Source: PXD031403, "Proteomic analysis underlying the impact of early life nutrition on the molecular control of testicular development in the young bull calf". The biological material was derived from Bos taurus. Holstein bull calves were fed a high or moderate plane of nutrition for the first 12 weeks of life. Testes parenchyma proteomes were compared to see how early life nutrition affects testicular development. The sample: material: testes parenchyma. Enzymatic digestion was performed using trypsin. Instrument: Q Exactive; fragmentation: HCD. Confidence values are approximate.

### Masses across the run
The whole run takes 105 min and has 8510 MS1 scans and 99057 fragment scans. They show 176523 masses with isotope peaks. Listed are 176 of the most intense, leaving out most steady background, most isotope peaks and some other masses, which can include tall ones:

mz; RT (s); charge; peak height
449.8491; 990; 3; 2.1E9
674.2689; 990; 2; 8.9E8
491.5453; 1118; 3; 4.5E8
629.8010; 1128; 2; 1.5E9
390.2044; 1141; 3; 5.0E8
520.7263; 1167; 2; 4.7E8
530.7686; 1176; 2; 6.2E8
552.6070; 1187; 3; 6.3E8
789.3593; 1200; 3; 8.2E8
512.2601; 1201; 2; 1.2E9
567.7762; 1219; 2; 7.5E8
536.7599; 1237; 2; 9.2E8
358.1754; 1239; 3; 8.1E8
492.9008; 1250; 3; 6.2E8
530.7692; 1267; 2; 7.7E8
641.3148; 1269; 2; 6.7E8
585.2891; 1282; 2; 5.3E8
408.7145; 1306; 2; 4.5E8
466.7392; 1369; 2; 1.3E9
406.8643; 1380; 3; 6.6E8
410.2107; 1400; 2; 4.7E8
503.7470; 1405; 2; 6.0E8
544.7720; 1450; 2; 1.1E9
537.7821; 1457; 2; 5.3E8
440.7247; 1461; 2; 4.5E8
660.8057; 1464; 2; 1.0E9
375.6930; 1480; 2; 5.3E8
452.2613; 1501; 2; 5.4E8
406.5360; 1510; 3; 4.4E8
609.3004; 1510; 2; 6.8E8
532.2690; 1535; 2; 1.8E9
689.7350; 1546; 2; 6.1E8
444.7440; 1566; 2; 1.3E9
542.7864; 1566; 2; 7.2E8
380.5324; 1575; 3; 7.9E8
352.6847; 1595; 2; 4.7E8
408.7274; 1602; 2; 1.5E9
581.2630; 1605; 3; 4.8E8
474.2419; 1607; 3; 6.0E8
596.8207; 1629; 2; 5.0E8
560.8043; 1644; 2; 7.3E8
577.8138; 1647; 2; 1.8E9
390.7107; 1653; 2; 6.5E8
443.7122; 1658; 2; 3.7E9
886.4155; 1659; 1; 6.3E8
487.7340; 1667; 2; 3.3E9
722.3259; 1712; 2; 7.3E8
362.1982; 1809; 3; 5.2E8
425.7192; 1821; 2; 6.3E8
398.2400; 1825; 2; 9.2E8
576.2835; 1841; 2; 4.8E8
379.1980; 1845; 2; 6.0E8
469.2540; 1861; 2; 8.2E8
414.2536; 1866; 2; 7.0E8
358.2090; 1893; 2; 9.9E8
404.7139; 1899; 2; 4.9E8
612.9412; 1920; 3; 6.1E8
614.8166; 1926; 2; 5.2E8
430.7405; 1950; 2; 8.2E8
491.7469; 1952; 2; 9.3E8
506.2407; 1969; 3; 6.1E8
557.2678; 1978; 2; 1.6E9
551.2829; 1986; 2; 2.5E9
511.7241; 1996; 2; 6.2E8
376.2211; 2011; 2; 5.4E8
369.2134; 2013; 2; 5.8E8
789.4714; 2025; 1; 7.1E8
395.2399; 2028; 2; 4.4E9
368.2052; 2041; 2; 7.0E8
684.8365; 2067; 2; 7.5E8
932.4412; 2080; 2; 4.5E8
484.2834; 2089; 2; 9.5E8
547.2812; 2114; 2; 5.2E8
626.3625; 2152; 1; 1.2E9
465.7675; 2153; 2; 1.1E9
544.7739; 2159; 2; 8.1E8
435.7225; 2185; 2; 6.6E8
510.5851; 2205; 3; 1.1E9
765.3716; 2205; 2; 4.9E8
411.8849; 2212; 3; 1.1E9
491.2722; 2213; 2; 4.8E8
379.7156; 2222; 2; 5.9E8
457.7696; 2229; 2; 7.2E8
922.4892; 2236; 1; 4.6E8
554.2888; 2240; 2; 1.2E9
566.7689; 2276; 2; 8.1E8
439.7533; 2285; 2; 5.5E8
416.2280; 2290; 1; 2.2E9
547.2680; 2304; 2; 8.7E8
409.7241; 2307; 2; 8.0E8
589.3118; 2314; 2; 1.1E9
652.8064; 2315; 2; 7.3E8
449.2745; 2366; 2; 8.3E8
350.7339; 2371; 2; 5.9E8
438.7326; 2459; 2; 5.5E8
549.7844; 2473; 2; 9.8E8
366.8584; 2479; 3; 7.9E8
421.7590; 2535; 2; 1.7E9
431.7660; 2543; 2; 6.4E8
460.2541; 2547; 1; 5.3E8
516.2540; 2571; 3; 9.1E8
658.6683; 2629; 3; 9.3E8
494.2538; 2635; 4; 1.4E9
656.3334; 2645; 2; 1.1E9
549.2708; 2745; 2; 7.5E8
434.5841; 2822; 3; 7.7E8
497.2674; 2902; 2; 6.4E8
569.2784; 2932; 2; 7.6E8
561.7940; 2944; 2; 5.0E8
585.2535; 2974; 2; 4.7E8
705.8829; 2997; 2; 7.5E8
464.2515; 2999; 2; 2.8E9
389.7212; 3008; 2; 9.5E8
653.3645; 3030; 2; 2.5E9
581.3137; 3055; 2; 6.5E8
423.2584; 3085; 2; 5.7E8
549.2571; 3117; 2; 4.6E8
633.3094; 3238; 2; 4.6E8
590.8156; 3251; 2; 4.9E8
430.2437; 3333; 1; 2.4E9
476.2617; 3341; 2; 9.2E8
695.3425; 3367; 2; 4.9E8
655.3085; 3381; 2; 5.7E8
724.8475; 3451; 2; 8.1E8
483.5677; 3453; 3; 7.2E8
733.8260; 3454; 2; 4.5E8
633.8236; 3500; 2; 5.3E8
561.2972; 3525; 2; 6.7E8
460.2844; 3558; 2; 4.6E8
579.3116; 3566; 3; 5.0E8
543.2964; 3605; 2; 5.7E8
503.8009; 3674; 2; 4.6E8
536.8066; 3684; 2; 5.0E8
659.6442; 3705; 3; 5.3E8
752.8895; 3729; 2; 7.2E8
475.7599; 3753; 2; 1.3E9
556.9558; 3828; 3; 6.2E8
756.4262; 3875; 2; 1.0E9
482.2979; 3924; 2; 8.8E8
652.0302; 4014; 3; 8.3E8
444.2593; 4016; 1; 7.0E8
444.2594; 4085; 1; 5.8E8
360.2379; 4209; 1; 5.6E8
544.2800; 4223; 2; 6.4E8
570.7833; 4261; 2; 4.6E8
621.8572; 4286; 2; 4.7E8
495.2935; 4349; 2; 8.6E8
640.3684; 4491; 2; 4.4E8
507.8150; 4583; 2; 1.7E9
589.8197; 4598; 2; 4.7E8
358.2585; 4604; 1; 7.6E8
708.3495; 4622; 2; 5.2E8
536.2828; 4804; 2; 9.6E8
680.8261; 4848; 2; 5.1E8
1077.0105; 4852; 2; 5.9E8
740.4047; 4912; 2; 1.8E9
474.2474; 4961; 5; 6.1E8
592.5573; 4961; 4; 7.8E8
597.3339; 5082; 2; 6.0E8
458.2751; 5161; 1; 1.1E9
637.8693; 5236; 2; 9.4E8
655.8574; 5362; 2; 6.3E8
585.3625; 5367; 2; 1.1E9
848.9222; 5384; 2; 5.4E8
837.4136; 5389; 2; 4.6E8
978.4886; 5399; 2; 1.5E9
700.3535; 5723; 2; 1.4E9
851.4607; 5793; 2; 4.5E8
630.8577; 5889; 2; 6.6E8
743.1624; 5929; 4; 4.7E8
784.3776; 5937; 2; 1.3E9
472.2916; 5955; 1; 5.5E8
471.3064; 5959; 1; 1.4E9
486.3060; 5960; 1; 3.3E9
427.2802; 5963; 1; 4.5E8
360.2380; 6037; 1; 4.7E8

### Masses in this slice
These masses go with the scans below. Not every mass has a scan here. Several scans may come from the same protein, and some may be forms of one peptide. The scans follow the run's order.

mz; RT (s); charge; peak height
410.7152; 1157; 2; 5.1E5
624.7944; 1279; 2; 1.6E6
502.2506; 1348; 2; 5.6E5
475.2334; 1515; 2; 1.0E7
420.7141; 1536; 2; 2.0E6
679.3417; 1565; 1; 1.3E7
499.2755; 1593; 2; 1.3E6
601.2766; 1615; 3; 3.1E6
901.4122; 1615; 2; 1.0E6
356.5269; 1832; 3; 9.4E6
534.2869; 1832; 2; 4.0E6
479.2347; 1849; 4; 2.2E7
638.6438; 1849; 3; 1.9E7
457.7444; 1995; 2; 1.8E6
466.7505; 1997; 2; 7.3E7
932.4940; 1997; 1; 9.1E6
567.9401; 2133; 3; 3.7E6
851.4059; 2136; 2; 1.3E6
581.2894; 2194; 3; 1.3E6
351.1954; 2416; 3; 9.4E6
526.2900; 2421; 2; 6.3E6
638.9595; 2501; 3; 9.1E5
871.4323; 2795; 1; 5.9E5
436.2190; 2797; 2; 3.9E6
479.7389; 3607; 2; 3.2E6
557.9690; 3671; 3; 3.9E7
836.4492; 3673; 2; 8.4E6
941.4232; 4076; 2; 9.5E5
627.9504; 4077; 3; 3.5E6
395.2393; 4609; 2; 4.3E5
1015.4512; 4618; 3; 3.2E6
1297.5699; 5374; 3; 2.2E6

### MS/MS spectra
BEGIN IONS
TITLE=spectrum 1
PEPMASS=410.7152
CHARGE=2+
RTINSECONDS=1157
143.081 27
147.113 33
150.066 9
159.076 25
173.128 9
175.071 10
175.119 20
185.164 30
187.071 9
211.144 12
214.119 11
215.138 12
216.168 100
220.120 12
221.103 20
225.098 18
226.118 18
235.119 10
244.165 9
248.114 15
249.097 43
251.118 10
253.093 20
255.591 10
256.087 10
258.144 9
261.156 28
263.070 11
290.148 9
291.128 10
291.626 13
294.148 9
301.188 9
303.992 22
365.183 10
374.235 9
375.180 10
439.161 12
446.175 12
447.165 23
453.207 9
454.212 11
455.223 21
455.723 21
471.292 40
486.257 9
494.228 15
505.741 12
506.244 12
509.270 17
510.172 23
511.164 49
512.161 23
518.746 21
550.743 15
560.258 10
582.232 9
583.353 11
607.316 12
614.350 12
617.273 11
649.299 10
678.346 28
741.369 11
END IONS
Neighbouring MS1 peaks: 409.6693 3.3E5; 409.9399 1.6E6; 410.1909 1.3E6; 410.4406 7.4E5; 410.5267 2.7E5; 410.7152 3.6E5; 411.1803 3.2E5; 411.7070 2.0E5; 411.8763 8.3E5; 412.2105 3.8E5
Peak annotations: b2 at 143.081; y1 at 147.113; b3 at 214.119; y2 at 294.148; y3-CH4SO at 301.188; y3 at 365.183; y4 at 494.228; b6-H2O at 509.270; y5 at 607.316; y6-CH4SO at 614.350; y6 at 678.346
Peptide call: AAALEAM[+15.9949]K
Conf.: 90%
Protein: Stress-induced-phosphoprotein 1 (STIP1, Q3ZBZ8)

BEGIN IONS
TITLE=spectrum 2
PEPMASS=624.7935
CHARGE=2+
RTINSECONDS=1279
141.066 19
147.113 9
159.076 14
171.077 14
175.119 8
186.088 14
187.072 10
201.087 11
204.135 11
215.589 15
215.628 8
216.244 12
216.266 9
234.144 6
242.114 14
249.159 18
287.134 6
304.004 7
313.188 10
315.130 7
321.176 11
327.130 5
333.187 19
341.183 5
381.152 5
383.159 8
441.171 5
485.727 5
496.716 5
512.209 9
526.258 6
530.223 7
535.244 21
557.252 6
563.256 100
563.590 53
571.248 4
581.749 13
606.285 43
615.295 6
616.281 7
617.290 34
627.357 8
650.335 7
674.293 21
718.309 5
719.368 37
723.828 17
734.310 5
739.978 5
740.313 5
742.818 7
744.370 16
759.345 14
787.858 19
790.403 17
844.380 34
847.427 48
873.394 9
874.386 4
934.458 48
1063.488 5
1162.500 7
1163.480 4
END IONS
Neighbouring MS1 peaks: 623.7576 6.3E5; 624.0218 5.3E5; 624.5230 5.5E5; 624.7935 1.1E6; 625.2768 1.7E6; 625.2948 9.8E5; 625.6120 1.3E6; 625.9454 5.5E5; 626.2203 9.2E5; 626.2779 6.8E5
Peak annotations: y1 at 175.119; b3 at 186.088; a4 at 287.134; int. GALA at 313.188; b4 at 315.130; y3 at 333.187; b6-H2O at 441.171; b7-H2O at 512.209; b7 at 530.223; y5 at 535.244; y6 at 606.285; p-NH3²⁺ at 616.281; y7 at 719.368; y8 at 790.403; y9 at 847.427; y10 at 934.458; y11 at 1063.488
Peptide call: GGAESGALASDGTR
Conf.: 99%
Protein: Junction mediating and regulatory protein, p53 cofactor (JMY, E1BE31)

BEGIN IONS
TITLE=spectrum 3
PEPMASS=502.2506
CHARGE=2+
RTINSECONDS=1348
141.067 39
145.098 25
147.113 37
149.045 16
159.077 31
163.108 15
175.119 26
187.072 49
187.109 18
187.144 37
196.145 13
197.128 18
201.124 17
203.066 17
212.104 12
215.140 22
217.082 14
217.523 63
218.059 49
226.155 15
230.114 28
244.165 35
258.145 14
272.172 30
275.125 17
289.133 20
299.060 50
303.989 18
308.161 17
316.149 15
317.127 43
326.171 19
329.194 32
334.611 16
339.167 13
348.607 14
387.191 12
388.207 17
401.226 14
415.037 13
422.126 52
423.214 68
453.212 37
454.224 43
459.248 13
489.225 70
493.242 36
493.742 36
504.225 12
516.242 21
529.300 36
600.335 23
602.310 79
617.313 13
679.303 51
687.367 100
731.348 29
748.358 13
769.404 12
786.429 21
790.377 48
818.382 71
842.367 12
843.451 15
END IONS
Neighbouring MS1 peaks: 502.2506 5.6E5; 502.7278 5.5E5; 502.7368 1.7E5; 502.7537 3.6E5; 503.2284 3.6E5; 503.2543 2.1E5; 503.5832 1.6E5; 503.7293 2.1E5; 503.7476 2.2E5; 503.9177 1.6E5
Peak annotations: y1 at 147.113; b2 at 218.059; y2-H2O at 226.155; y2 at 244.165; int. VSA at 258.145; a3 at 289.133; b3 at 317.127; p-H2O²⁺ at 493.242; p-H2O²⁺+i at 493.742; y5 at 529.300; y6 at 600.335; y7 at 687.367; y8-NH3 at 769.404; y8 at 786.429; y9 at 843.451
Peptide call: C[+57.0215]GVSAPTSPK
Conf.: 90%
Protein: Programmed cell death protein 4 (PDCD4, A4IFD1)

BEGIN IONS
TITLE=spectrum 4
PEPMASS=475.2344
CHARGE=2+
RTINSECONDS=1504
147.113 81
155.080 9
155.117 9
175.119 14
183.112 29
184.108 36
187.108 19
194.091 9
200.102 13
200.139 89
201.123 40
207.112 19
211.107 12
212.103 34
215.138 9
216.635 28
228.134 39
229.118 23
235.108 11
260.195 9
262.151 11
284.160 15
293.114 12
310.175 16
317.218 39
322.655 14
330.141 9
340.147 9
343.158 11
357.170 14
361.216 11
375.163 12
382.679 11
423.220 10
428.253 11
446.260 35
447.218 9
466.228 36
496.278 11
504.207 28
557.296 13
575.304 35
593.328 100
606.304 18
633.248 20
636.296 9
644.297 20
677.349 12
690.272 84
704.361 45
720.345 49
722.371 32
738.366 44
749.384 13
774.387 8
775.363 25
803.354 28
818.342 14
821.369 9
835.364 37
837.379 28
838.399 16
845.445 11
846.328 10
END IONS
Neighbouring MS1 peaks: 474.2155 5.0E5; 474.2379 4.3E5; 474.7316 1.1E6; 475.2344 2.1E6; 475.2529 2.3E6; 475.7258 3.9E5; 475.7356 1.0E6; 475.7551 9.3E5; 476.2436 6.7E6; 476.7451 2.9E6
Peak annotations: y1 at 147.113; a2 at 184.108; b2-H2O at 194.091; b2 at 212.103; y2 at 260.195; y3 at 317.218; b3 at 375.163; y4-H2O at 428.253; y4 at 446.260; p-H2O²⁺ at 466.228; b4 at 504.207; y5-H2O at 557.296; y5 at 575.304; b5 at 633.248; b6 at 690.272; y6 at 738.366; a7 at 775.363; b7 at 803.354
Peptide call: QT[-18.0106]YEEGLK
Conf.: 85%
Lower-ranked matches: something unlisted 15%
Protein: Stress-induced-phosphoprotein 1 (STIP1, Q3ZBZ8)

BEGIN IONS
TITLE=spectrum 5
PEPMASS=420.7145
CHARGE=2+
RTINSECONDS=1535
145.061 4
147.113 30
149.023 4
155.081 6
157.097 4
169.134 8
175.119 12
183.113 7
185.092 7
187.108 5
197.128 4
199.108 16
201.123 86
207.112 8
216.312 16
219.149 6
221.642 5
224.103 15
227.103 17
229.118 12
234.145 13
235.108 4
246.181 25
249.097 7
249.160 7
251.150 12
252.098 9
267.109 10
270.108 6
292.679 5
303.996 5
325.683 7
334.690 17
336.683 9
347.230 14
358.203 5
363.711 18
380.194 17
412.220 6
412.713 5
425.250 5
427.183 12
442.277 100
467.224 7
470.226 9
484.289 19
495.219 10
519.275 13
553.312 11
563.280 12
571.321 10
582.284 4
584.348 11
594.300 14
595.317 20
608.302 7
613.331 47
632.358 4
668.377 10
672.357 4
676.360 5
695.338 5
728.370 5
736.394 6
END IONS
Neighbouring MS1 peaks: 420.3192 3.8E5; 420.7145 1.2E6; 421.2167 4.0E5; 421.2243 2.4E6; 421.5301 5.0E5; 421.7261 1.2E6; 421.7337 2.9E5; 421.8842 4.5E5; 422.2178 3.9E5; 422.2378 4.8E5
Peak annotations: a2 at 145.061; y1 at 175.119; y4²⁺ at 221.642; b3-H2O at 252.098; b3 at 270.108; y6-H2O²⁺ at 325.683; y6²⁺ at 334.690; y4-NH3 at 425.250; y4 at 442.277; y5-H2O at 553.312; y5 at 571.321; y6 at 668.377
Peptide call: DGPEPGLR
Conf.: 95%
Protein: Diacylglycerol kinase alpha (DGKA, A0JN54)

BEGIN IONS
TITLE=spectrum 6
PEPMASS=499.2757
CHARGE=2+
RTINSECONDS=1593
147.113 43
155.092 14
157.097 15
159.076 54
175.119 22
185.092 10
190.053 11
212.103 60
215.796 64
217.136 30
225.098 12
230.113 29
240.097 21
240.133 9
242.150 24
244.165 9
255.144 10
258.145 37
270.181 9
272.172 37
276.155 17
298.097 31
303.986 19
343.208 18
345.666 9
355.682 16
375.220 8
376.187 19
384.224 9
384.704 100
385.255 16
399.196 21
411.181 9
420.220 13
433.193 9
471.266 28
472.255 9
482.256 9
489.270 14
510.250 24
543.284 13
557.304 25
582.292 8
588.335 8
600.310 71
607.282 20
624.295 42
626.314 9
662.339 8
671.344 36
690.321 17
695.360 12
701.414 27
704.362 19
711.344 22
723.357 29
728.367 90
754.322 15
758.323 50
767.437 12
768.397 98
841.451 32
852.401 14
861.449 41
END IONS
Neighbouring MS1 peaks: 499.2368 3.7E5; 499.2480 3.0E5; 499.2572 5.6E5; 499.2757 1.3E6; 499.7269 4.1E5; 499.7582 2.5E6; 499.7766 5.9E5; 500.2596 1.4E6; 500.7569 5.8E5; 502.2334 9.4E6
Peak annotations: b2 at 157.097; y1 at 175.119; y2-NH3 at 255.144; b3 at 270.181; y2 at 272.172; y3 at 343.208; y6-H2O²⁺ at 355.682; y4 at 471.266; b5-NH3 at 510.250; y5 at 600.310; y6-NH3 at 711.344; y6 at 728.367; y7 at 841.451
Peptide call: GVIQEQAPR
Conf.: 99%
Protein: Lysine-rich nucleolar protein 1 (KNOP1, A5D7J3)
Probably mixed in: HC[+57.0215]LVNVEK/2 at m/z 499.76, with y1 at 147.113; y2 at 276.155; b2 at 298.097; y3 at 375.220; b3 at 411.181; y4 at 489.270; y5 at 588.335; b5 at 624.295; y6 at 701.414; b6 at 723.357; b7 at 852.401; y7 at 861.449

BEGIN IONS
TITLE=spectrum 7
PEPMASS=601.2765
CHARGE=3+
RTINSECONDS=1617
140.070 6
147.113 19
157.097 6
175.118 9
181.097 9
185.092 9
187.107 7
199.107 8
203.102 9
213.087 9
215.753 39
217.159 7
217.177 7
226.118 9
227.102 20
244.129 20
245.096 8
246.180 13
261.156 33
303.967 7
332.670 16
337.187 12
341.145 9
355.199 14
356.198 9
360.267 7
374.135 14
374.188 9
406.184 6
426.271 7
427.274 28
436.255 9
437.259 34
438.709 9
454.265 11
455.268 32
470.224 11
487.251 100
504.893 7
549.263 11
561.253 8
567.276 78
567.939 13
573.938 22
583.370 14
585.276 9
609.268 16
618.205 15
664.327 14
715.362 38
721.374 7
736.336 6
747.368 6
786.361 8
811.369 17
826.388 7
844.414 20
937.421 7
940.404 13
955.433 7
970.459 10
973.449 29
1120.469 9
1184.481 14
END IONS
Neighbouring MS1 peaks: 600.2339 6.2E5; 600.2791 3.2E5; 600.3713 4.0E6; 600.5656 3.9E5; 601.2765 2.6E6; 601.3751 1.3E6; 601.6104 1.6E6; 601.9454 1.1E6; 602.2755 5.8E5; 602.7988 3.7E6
Peak annotations: y1 at 147.113; int. PE-CO at 199.107; a2 at 203.102; b2-H2O at 213.087; int. PE at 227.102; y4²⁺ at 244.129; int. PM[+15.9949] at 245.096; y2 at 261.156; b6-H2O²⁺ at 332.670; int. KPE-H2O at 337.187; int. PEN at 341.145; int. KPE at 355.199; int. EPM[+15.9949] at 374.135; b7-H2O²⁺ at 406.184; y4-NH3 at 470.224; y4 at 487.251; b5-H2O at 567.276; y10²⁺ at 609.268; int. PM[+15.9949]EED at 618.205; b6-H2O at 664.327; y6 at 715.362; y13²⁺ at 786.361; b7-H2O at 811.369; y7-H2O at 826.388; b8-H2O at 940.404; y8-H2O at 955.433; y8 at 973.449; b10-H2O at 1184.481
Peptide call: ETKPEPM[+15.9949]EEDLPENK
Conf.: 99%
Protein: Stress-induced-phosphoprotein 1 (STIP1, Q3ZBZ8)

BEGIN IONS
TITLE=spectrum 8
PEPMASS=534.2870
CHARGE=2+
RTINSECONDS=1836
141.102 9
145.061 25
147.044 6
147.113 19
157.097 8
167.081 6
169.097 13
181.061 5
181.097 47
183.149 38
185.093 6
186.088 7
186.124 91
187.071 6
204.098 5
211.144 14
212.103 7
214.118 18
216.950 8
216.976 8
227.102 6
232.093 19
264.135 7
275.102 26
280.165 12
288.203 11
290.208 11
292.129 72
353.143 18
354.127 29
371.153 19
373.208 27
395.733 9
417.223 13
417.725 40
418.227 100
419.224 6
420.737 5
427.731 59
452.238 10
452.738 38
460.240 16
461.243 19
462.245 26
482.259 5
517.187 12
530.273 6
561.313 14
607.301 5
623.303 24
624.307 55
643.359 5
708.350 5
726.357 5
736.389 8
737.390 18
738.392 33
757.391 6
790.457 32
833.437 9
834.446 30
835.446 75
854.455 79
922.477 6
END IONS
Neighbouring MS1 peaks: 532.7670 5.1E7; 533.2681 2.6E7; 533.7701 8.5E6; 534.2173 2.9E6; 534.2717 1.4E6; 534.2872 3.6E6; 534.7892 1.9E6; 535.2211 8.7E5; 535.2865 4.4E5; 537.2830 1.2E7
Peak annotations: y1 at 147.113; a2 at 186.124; b2 at 214.118; y7-CH4SO²⁺ at 395.733; y7²⁺ at 427.731; int. PNLH at 462.245; y4 at 530.273; int. PNLHV at 561.313; y5 at 643.359; int. PNLHVM[+15.9949] at 708.350; y7-CH4SO at 790.457; y7 at 854.455
Peptide call: NVPNLHVM[+15.9949]K
Conf.: 99%
Protein: Small ribosomal subunit protein eS10 (RPS10, Q3T0F4)

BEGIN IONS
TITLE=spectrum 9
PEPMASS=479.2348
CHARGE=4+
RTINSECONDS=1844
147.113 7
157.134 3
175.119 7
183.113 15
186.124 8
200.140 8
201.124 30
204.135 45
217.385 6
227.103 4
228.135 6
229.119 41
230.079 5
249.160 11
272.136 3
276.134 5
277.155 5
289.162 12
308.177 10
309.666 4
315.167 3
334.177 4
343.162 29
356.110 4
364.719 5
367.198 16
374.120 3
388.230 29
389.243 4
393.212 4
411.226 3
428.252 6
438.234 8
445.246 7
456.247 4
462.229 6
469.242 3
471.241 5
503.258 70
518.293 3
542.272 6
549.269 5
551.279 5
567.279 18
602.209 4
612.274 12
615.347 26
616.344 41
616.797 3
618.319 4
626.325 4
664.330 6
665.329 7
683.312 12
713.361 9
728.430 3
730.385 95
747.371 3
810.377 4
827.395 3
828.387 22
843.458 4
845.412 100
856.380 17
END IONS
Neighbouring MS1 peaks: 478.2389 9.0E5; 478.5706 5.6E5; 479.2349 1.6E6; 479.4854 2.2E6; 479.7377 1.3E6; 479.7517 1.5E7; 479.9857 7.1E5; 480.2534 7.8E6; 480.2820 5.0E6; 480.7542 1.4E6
Peak annotations: y1 at 147.113; y5²⁺ at 308.177; y6²⁺ at 364.719; a4 at 428.252; b4-H2O at 438.234; b4 at 456.247; y4 at 518.293; y9-H2O²⁺ at 542.272; y9²⁺ at 551.279; b5-H2O at 567.279; y5 at 615.347; y10²⁺ at 616.797; b6-H2O at 664.330; y6 at 728.430; y7 at 843.458
Peptide call: ETKPEPMEEDLPENKK
Conf.: 90%
Protein: Stress-induced-phosphoprotein 1 (STIP1, Q3ZBZ8)

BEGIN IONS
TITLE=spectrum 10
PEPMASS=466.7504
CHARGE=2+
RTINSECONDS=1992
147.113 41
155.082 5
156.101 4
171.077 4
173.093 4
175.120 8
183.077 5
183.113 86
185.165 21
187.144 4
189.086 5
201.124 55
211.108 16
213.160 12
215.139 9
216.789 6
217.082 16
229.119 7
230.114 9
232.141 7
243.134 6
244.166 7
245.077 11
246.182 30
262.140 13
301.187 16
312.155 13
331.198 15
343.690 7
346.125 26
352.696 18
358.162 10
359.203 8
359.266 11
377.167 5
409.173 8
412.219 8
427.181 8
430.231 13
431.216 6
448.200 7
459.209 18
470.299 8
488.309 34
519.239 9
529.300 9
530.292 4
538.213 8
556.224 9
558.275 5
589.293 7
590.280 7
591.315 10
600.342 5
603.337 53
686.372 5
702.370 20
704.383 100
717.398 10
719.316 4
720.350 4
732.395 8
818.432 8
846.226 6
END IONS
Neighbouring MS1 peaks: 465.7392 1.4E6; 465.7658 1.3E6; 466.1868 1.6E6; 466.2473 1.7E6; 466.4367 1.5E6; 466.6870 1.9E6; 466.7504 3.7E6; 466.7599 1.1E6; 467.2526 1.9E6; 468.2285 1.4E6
Peak annotations: y1 at 147.113; int. IV-CO at 185.165; int. TD-CO at 189.086; a2 at 201.124; b2-H2O at 211.108; int. IV at 213.160; int. EI-CO at 215.139; int. TD at 217.082; b2 at 229.119; int. EI at 243.134; int. DE at 245.077; y2 at 246.182; b3-H2O at 312.155; y6-H2O²⁺ at 343.690; int. TDE at 346.125; y6²⁺ at 352.696; int. DEI at 358.162; y3 at 359.266; b4-H2O at 427.181; int. TDEI at 459.209; y4-H2O at 470.299; y4 at 488.309; b5-H2O at 556.224; y5 at 603.337; y6-H2O at 686.372; y6 at 704.383
Peptide call: EVTDEIVK
Conf.: 99%
Protein: Tryptophan--tRNA ligase, cytoplasmic (WARS1, P17248)

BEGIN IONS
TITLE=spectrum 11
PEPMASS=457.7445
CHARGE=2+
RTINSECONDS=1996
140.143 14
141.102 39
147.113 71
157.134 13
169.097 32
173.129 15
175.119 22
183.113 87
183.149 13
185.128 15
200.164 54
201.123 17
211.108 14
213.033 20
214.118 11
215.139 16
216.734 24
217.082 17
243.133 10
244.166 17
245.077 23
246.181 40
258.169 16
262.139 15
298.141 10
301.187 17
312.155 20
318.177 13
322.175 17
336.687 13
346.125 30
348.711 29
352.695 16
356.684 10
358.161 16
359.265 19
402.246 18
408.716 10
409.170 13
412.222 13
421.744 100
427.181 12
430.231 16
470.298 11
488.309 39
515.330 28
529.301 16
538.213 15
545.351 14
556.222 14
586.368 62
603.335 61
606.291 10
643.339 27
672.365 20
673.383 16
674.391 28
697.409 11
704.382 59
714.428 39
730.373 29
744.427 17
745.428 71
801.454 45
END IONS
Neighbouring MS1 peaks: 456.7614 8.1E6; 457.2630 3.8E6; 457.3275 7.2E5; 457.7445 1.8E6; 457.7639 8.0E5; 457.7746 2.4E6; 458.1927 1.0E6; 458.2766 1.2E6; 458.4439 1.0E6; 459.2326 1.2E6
Peak annotations: no ion series assigned
Peptide call: unidentified

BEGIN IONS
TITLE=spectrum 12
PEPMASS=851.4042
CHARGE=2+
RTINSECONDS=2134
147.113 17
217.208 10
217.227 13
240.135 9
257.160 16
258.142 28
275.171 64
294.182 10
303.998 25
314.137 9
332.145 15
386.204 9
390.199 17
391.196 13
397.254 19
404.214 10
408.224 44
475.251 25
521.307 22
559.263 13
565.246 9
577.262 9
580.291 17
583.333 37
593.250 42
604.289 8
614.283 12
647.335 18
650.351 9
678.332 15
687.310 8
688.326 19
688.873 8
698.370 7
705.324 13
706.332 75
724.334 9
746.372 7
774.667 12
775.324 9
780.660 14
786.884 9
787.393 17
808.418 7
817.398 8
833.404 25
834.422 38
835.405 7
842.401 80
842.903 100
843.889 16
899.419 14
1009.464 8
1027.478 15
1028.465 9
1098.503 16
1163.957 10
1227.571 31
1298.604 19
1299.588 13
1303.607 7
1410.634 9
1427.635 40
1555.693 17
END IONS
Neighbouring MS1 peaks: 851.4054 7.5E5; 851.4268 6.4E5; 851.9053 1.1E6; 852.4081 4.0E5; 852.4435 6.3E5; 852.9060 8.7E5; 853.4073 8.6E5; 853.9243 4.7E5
Peak annotations: y1 at 147.113; y2-H2O at 257.160; y2-NH3 at 258.142; y2 at 275.171; y3-H2O at 386.204; y3 at 404.214; y4 at 475.251; y10²⁺ at 580.291; y5 at 604.289; b11²⁺ at 614.283; b13-H2O²⁺ at 705.324; y14²⁺ at 786.884; p-H2O²⁺ at 842.401; p-NH3²⁺ at 842.903; b8 at 899.419; b9-H2O at 1009.464; b9 at 1027.478; b10 at 1098.503; b11 at 1227.571; b12 at 1298.604; b13 at 1427.635; b14 at 1555.693
Peptide call: ENALDRAEQAEAEQK
Conf.: 99%
Protein: Tropomyosin alpha-3 chain (TPM3, Q5KR47)

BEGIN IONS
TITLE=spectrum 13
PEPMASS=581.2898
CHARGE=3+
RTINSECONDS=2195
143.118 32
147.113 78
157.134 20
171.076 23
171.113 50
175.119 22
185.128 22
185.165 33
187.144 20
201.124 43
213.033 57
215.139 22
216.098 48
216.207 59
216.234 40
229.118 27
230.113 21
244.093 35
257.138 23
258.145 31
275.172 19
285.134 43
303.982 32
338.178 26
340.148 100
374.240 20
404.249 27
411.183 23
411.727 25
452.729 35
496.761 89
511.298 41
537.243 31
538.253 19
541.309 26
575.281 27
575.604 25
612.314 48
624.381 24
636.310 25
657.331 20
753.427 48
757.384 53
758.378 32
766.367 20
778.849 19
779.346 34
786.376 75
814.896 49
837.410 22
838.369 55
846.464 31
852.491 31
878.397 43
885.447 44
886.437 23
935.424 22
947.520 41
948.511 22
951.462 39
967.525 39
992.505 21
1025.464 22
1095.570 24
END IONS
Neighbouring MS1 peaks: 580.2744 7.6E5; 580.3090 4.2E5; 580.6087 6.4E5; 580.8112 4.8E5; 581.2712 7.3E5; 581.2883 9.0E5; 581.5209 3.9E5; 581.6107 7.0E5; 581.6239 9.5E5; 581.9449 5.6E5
Peak annotations: a2 at 143.118; y1 at 147.113; b2 at 171.113; b3 at 258.145; y2 at 275.172; y3 at 374.240; y4 at 511.298; p-H2O³⁺ at 575.281; p-NH3³⁺ at 575.604; y10²⁺ at 612.314; y5 at 624.381; y6 at 753.427; y13²⁺ at 786.376; y14²⁺ at 814.896; y7 at 852.491; y8 at 967.525; y9 at 1095.570
Peptide call: IGSC[+57.0215]TQQDVELHVQK
Conf.: 99%
Protein: Aspartate--tRNA ligase, cytoplasmic (DARS1, Q3SYZ4)

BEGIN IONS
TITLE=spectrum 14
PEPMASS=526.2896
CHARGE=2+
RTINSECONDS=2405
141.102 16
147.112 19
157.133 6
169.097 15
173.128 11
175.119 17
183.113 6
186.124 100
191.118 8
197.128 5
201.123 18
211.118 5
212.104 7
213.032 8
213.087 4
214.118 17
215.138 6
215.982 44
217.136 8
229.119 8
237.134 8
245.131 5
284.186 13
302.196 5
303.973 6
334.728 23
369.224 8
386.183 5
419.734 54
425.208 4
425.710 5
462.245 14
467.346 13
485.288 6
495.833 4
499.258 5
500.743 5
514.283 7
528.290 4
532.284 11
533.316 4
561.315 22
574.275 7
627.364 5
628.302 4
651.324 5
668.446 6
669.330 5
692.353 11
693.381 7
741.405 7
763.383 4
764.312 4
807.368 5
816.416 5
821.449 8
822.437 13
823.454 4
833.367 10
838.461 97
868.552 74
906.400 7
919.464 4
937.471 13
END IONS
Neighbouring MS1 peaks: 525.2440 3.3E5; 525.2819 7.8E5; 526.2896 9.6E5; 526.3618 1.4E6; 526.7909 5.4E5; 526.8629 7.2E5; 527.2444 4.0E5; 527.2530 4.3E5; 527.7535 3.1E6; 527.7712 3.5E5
Against scan 8, the neutral mass is about 15.99 Da lighter. The peaks in common include scan 8's b2 and y1. Moved by the same mass, divided by the ion's charge: that scan's y4 to 514.283, y5 to 627.364, y7 to 838.461, y7²⁺ to 419.734.
Peak annotations: y1 at 147.112; a2 at 186.124; b2 at 214.118; y7²⁺ at 419.734; int. PNLH at 462.245; y4 at 514.283; int. PNLHV at 561.315; y5 at 627.364; int. PNLHVM at 692.353; y6 at 741.405; y7 at 838.461
Peptide call: NVPNLHVMK
Conf.: 99%
Protein: Small ribosomal subunit protein eS10 (RPS10, Q3T0F4)

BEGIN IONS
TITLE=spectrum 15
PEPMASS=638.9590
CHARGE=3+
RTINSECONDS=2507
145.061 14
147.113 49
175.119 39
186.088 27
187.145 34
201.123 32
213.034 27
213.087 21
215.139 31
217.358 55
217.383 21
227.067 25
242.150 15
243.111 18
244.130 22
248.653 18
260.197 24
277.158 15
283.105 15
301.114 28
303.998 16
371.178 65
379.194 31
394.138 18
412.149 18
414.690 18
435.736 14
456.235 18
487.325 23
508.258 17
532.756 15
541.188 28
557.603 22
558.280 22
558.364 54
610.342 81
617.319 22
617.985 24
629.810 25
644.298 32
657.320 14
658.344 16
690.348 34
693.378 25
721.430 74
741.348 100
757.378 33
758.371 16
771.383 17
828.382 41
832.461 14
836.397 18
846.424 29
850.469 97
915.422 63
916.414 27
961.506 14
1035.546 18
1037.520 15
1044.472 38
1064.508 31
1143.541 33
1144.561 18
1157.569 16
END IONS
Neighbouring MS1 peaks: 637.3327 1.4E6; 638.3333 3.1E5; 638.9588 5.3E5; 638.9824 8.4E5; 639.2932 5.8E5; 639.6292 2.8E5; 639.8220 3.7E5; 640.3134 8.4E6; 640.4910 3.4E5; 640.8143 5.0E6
Peak annotations: y1 at 175.119; b2-H2O at 213.087; y7²⁺ at 371.178; y8²⁺ at 414.690; y4 at 456.235; y6 at 644.298; y13²⁺ at 657.320; y7 at 741.348; y8 at 828.382; y9 at 915.422; y11 at 1143.541
Peptide call: ETENQGLDISSPGMSGHR
Conf.: 90%
Protein: Transcription initiation factor TFIID subunit 7 (TAF7, Q2HJG8)

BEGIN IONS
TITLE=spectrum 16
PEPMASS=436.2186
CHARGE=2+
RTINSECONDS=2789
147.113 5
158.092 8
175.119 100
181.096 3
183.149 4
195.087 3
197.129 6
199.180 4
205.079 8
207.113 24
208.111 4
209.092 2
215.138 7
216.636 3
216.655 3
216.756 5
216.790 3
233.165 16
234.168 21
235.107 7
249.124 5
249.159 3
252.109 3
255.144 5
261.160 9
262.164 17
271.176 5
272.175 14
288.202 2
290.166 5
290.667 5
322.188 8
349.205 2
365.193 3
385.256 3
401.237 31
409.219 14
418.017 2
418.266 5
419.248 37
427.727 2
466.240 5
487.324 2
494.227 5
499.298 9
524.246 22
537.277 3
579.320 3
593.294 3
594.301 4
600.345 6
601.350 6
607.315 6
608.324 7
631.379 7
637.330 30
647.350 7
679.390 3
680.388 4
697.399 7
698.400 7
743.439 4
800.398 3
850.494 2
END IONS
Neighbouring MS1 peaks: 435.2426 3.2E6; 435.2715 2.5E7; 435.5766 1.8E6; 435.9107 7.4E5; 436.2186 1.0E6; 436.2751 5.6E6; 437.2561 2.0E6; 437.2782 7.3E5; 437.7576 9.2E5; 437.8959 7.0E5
Peak annotations: y1-NH3 at 158.092; y1 at 175.119; a2 at 207.113; b2 at 235.107; y2 at 322.188; y3 at 409.219; y4 at 524.246; y5 at 637.330; y6 at 800.398
Peptide call: AYIDSFR
Conf.: 90%
Lower-ranked matches: FSLDSFR 5%
Protein: Aspartate--tRNA ligase, cytoplasmic (DARS1, Q3SYZ4)

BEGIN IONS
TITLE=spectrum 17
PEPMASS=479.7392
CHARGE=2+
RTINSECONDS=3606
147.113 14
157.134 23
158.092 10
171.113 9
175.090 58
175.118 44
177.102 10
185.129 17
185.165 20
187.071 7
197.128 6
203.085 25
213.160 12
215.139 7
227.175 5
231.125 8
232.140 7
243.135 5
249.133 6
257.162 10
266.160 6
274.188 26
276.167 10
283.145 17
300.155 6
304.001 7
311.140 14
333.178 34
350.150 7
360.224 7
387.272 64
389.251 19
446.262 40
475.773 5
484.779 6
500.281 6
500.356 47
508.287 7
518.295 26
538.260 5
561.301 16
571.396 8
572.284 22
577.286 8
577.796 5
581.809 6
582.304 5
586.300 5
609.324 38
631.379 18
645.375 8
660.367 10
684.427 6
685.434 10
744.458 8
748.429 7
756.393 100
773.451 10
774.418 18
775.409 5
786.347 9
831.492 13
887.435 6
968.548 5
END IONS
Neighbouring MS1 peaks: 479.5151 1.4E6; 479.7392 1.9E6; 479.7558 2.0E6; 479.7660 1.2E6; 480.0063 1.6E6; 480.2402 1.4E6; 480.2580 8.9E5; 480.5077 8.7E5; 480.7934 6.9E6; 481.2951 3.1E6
Peak annotations: y1 at 147.113; a2 at 175.090; b2 at 203.085; int. IGE at 300.155; y3 at 333.178; b3 at 350.150; y4 at 446.262; y5 at 609.324; y6 at 756.393; y7 at 887.435
Peptide call: AMFYIGEK
Conf.: 99%
Protein: Thyroxine-binding globulin (SERPINA7, Q9TT36)
Probably mixed in: KHLEINPDHSIIETLR/4 at m/z 479.51, with y1 at 175.118; b2 at 266.160; y3 at 389.251; b4 at 508.287; y4 at 518.295; y5 at 631.379; y6 at 744.458; y7 at 831.492; y8 at 968.548

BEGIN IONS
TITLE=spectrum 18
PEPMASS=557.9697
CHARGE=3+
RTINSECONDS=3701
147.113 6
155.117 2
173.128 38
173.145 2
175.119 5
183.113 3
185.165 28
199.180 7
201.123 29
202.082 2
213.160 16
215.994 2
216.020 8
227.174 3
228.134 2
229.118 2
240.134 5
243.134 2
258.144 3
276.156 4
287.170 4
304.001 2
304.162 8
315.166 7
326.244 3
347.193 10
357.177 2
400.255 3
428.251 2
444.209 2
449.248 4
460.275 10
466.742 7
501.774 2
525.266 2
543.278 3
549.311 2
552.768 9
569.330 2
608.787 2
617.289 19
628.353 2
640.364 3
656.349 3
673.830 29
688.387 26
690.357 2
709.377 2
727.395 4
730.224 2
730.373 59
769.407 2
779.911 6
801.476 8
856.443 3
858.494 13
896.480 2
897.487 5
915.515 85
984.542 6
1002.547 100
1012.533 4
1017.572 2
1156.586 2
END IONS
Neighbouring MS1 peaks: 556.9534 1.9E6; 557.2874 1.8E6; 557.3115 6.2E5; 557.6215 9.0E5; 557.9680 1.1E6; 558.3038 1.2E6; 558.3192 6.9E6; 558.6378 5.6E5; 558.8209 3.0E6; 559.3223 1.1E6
Peak annotations: y1 at 175.119; a2 at 185.165; b2 at 213.160; y2 at 304.162; b3 at 326.244; y7²⁺ at 466.742; y9²⁺ at 552.768; y10²⁺ at 617.289; y11²⁺ at 673.830; y5 at 690.357; y12²⁺ at 730.373; y13²⁺ at 779.911
Peptide call: LVIIEGDLERTEER
Conf.: 95%
Protein: Tropomyosin alpha-3 chain (TPM3, Q5KR47)
Probably mixed in: ISGGLEVLAEK/2 at m/z 558.32, with y1 at 147.113; b2 at 201.123; b3 at 258.144; y2 at 276.156; b4 at 315.166; y3 at 347.193; b5 at 428.251; y4 at 460.275; y6 at 688.387; y7 at 801.476; y8 at 858.494; y9 at 915.515; y10 at 1002.547

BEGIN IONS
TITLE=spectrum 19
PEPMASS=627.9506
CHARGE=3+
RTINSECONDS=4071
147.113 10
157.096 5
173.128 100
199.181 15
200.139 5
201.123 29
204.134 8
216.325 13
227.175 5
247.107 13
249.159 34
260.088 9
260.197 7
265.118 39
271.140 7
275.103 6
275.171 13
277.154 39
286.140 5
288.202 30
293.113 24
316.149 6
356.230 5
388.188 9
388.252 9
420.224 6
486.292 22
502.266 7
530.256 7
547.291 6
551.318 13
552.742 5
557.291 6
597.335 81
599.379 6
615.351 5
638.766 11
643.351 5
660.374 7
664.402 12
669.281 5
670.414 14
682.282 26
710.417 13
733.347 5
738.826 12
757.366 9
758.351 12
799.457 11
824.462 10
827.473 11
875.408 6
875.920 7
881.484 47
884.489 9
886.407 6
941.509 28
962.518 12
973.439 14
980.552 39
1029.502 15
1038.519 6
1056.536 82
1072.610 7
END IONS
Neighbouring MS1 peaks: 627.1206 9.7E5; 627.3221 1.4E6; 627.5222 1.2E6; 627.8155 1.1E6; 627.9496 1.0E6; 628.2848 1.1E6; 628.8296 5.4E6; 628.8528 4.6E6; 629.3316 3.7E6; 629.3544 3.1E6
Peak annotations: y1 at 147.113; y2 at 260.197; a2 at 265.118; b2-H2O at 275.103; b2 at 293.113; b3-H2O at 388.188; y3 at 420.224; y9²⁺ at 552.742; y4 at 557.291; y11²⁺ at 638.766; y12²⁺ at 682.282; y13²⁺ at 738.826; y6 at 757.366; y7 at 886.407; y8 at 973.439
Peptide call: EYLLSGDMSEAEHC[+57.0215]LK
Conf.: 99%
Protein: Programmed cell death protein 4 (PDCD4, A4IFD1)
Probably mixed in: IYVGNLPPDIR/2 at m/z 628.85, with b2 at 277.154; y2 at 288.202; b5 at 547.291; y5 at 597.335; b6 at 660.374; y6 at 710.417; y7 at 824.462; y8 at 881.484; y9 at 980.552

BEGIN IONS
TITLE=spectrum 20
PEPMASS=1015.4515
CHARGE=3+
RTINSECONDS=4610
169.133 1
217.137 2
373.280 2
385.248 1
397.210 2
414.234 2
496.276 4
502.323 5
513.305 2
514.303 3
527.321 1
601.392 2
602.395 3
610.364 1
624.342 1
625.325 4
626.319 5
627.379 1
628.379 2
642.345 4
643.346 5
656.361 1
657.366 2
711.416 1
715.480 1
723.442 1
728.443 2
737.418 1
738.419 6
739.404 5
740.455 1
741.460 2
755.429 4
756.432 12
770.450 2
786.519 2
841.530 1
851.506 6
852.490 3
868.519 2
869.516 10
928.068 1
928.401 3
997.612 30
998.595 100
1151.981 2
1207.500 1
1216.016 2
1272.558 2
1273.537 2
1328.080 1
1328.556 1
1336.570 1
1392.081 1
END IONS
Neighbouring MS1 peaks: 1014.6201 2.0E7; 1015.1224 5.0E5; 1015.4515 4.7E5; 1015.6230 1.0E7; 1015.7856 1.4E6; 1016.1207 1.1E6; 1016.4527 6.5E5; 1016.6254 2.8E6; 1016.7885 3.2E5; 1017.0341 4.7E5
Peak annotations: a2 at 217.137; y18²⁺ at 1151.981; y19-NH3²⁺ at 1207.500; y19²⁺ at 1216.016; y20²⁺ at 1272.558; y21-NH3²⁺ at 1328.080; y21²⁺ at 1336.570; y22-NH3²⁺ at 1392.081
Peptide call: LMQQLQDLEEC[+57.0215]REELDTDEYEETK
Conf.: 60%
Lower-ranked matches: something unlisted 40%
Protein: Protein LZIC (LZIC, Q3SZ96), if the peptide is right

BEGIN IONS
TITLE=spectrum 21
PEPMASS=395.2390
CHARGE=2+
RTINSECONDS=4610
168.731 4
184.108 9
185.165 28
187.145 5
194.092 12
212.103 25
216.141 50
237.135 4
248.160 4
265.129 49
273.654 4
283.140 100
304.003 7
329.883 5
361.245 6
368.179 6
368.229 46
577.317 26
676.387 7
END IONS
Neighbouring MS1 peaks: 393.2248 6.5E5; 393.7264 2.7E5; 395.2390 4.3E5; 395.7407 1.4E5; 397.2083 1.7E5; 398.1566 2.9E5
Peak annotations: no ion series assigned
Peptide call: unassigned

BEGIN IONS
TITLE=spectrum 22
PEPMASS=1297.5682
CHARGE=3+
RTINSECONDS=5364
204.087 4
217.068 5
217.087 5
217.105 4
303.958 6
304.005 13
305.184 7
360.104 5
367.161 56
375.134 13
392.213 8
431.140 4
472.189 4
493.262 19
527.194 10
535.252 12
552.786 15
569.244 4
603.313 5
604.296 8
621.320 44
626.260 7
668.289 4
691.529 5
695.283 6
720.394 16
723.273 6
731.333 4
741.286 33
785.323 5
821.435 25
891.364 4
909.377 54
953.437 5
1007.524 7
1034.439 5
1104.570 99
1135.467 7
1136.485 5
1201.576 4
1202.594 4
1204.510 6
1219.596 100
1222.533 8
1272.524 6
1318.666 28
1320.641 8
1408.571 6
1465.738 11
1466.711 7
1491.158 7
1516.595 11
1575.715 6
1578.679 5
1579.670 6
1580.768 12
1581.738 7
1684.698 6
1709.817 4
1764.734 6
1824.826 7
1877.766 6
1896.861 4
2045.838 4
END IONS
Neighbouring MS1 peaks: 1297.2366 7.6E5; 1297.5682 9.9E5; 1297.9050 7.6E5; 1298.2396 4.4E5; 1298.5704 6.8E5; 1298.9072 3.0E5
Peak annotations: y3 at 305.184; int. DED at 360.104; int. PPGD at 367.161; b3 at 375.134; y4 at 392.213; int. ADED at 431.140; b4 at 472.189; y5 at 493.262; int. PPGDPA at 535.252; y10²⁺ at 552.786; b5 at 569.244; y6-H2O at 603.313; y6-NH3 at 604.296; y6 at 621.320; b6 at 626.260; y7 at 720.394; b7-H2O at 723.273; b7 at 741.286; y8 at 821.435; b9-H2O at 891.364; b9 at 909.377; y9 at 1007.524; y10 at 1104.570; b11 at 1135.467; y11-H2O at 1201.576; b12-H2O at 1204.510; y11 at 1219.596; y12 at 1318.666; b14 at 1408.571; y13 at 1465.738; y28²⁺ at 1491.158; b16 at 1578.679; b16+i at 1579.670; y14 at 1580.768; y15 at 1709.817; b18 at 1764.734; y16 at 1824.826
Peptide call: VDC[+57.0215]PPGDPAPESGEGLDATEADEDFVDPWTVQTSSAK with an M+1 precursor
Conf.: 99%
Protein: Tryptophan--tRNA ligase, cytoplasmic (WARS1, P17248)

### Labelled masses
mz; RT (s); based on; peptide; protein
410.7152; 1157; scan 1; AAALEAM[+15.9949]K; STIP1
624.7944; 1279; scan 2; GGAESGALASDGTR; JMY
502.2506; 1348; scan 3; C[+57.0215]GVSAPTSPK; PDCD4
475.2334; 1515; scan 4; QT[-18.0106]YEEGLK; STIP1
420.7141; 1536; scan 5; DGPEPGLR; DGKA
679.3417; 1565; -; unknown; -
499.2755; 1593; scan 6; GVIQEQAPR; KNOP1
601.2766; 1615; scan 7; ETKPEPM[+15.9949]EEDLPENK; STIP1
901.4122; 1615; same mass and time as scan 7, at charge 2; ETKPEPM[+15.9949]EEDLPENK; STIP1
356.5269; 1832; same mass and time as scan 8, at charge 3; NVPNLHVM[+15.9949]K; RPS10
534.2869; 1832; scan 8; NVPNLHVM[+15.9949]K; RPS10
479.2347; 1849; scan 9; ETKPEPMEEDLPENKK; STIP1
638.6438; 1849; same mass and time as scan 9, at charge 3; ETKPEPMEEDLPENKK; STIP1
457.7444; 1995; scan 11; unknown; -
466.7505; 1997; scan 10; EVTDEIVK; WARS1
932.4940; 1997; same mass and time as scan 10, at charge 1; EVTDEIVK; WARS1
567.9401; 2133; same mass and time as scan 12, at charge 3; ENALDRAEQAEAEQK; TPM3
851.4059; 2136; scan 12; ENALDRAEQAEAEQK; TPM3
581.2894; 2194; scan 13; IGSC[+57.0215]TQQDVELHVQK; DARS1
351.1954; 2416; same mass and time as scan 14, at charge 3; NVPNLHVMK; RPS10
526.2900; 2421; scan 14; NVPNLHVMK; RPS10
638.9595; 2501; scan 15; ETENQGLDISSPGMSGHR; TAF7
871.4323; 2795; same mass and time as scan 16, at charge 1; AYIDSFR; DARS1
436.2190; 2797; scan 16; AYIDSFR; DARS1
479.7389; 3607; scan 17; AMFYIGEK; SERPINA7
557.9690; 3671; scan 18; LVIIEGDLERTEER; TPM3
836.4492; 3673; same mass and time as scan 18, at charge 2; LVIIEGDLERTEER; TPM3
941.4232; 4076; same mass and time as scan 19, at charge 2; EYLLSGDMSEAEHC[+57.0215]LK; PDCD4
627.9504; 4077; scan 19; EYLLSGDMSEAEHC[+57.0215]LK; PDCD4
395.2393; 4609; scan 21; unknown; -
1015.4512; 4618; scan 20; LMQQLQDLEEC[+57.0215]REELDTDEYEETK (uncertain); LZIC, if the peptide is right
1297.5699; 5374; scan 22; VDC[+57.0215]PPGDPAPESGEGLDATEADEDFVDPWTVQTSSAK with an M+1 precursor; WARS1

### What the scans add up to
- Scans 1, 4, 7 and 9: 4 peptides of Stress-induced-phosphoprotein 1 (STIP1, Q3ZBZ8). These scans cover residues 93-100, 208-223 and 435-442 of its 543 residues.
- Scans 3 and 19: 2 peptides of Programmed cell death protein 4 (PDCD4, A4IFD1). These scans cover residues 87-96 and 337-352 of its 469 residues.
- Scans 10 and 22: 2 peptides of Tryptophan--tRNA ligase, cytoplasmic (WARS1, P17248). These scans cover residues 65-101 and 456-463 of its 476 residues.
- Scans 12 and 18: 2 peptides of Tropomyosin alpha-3 chain (TPM3, Q5KR47). These scans cover residues 16-30 and 169-182 of its 284 residues.
- Scans 13 and 16: 2 peptides of Aspartate--tRNA ligase, cytoplasmic (DARS1, Q3SYZ4). These scans cover residues 127-141 and 454-460 of its 501 residues.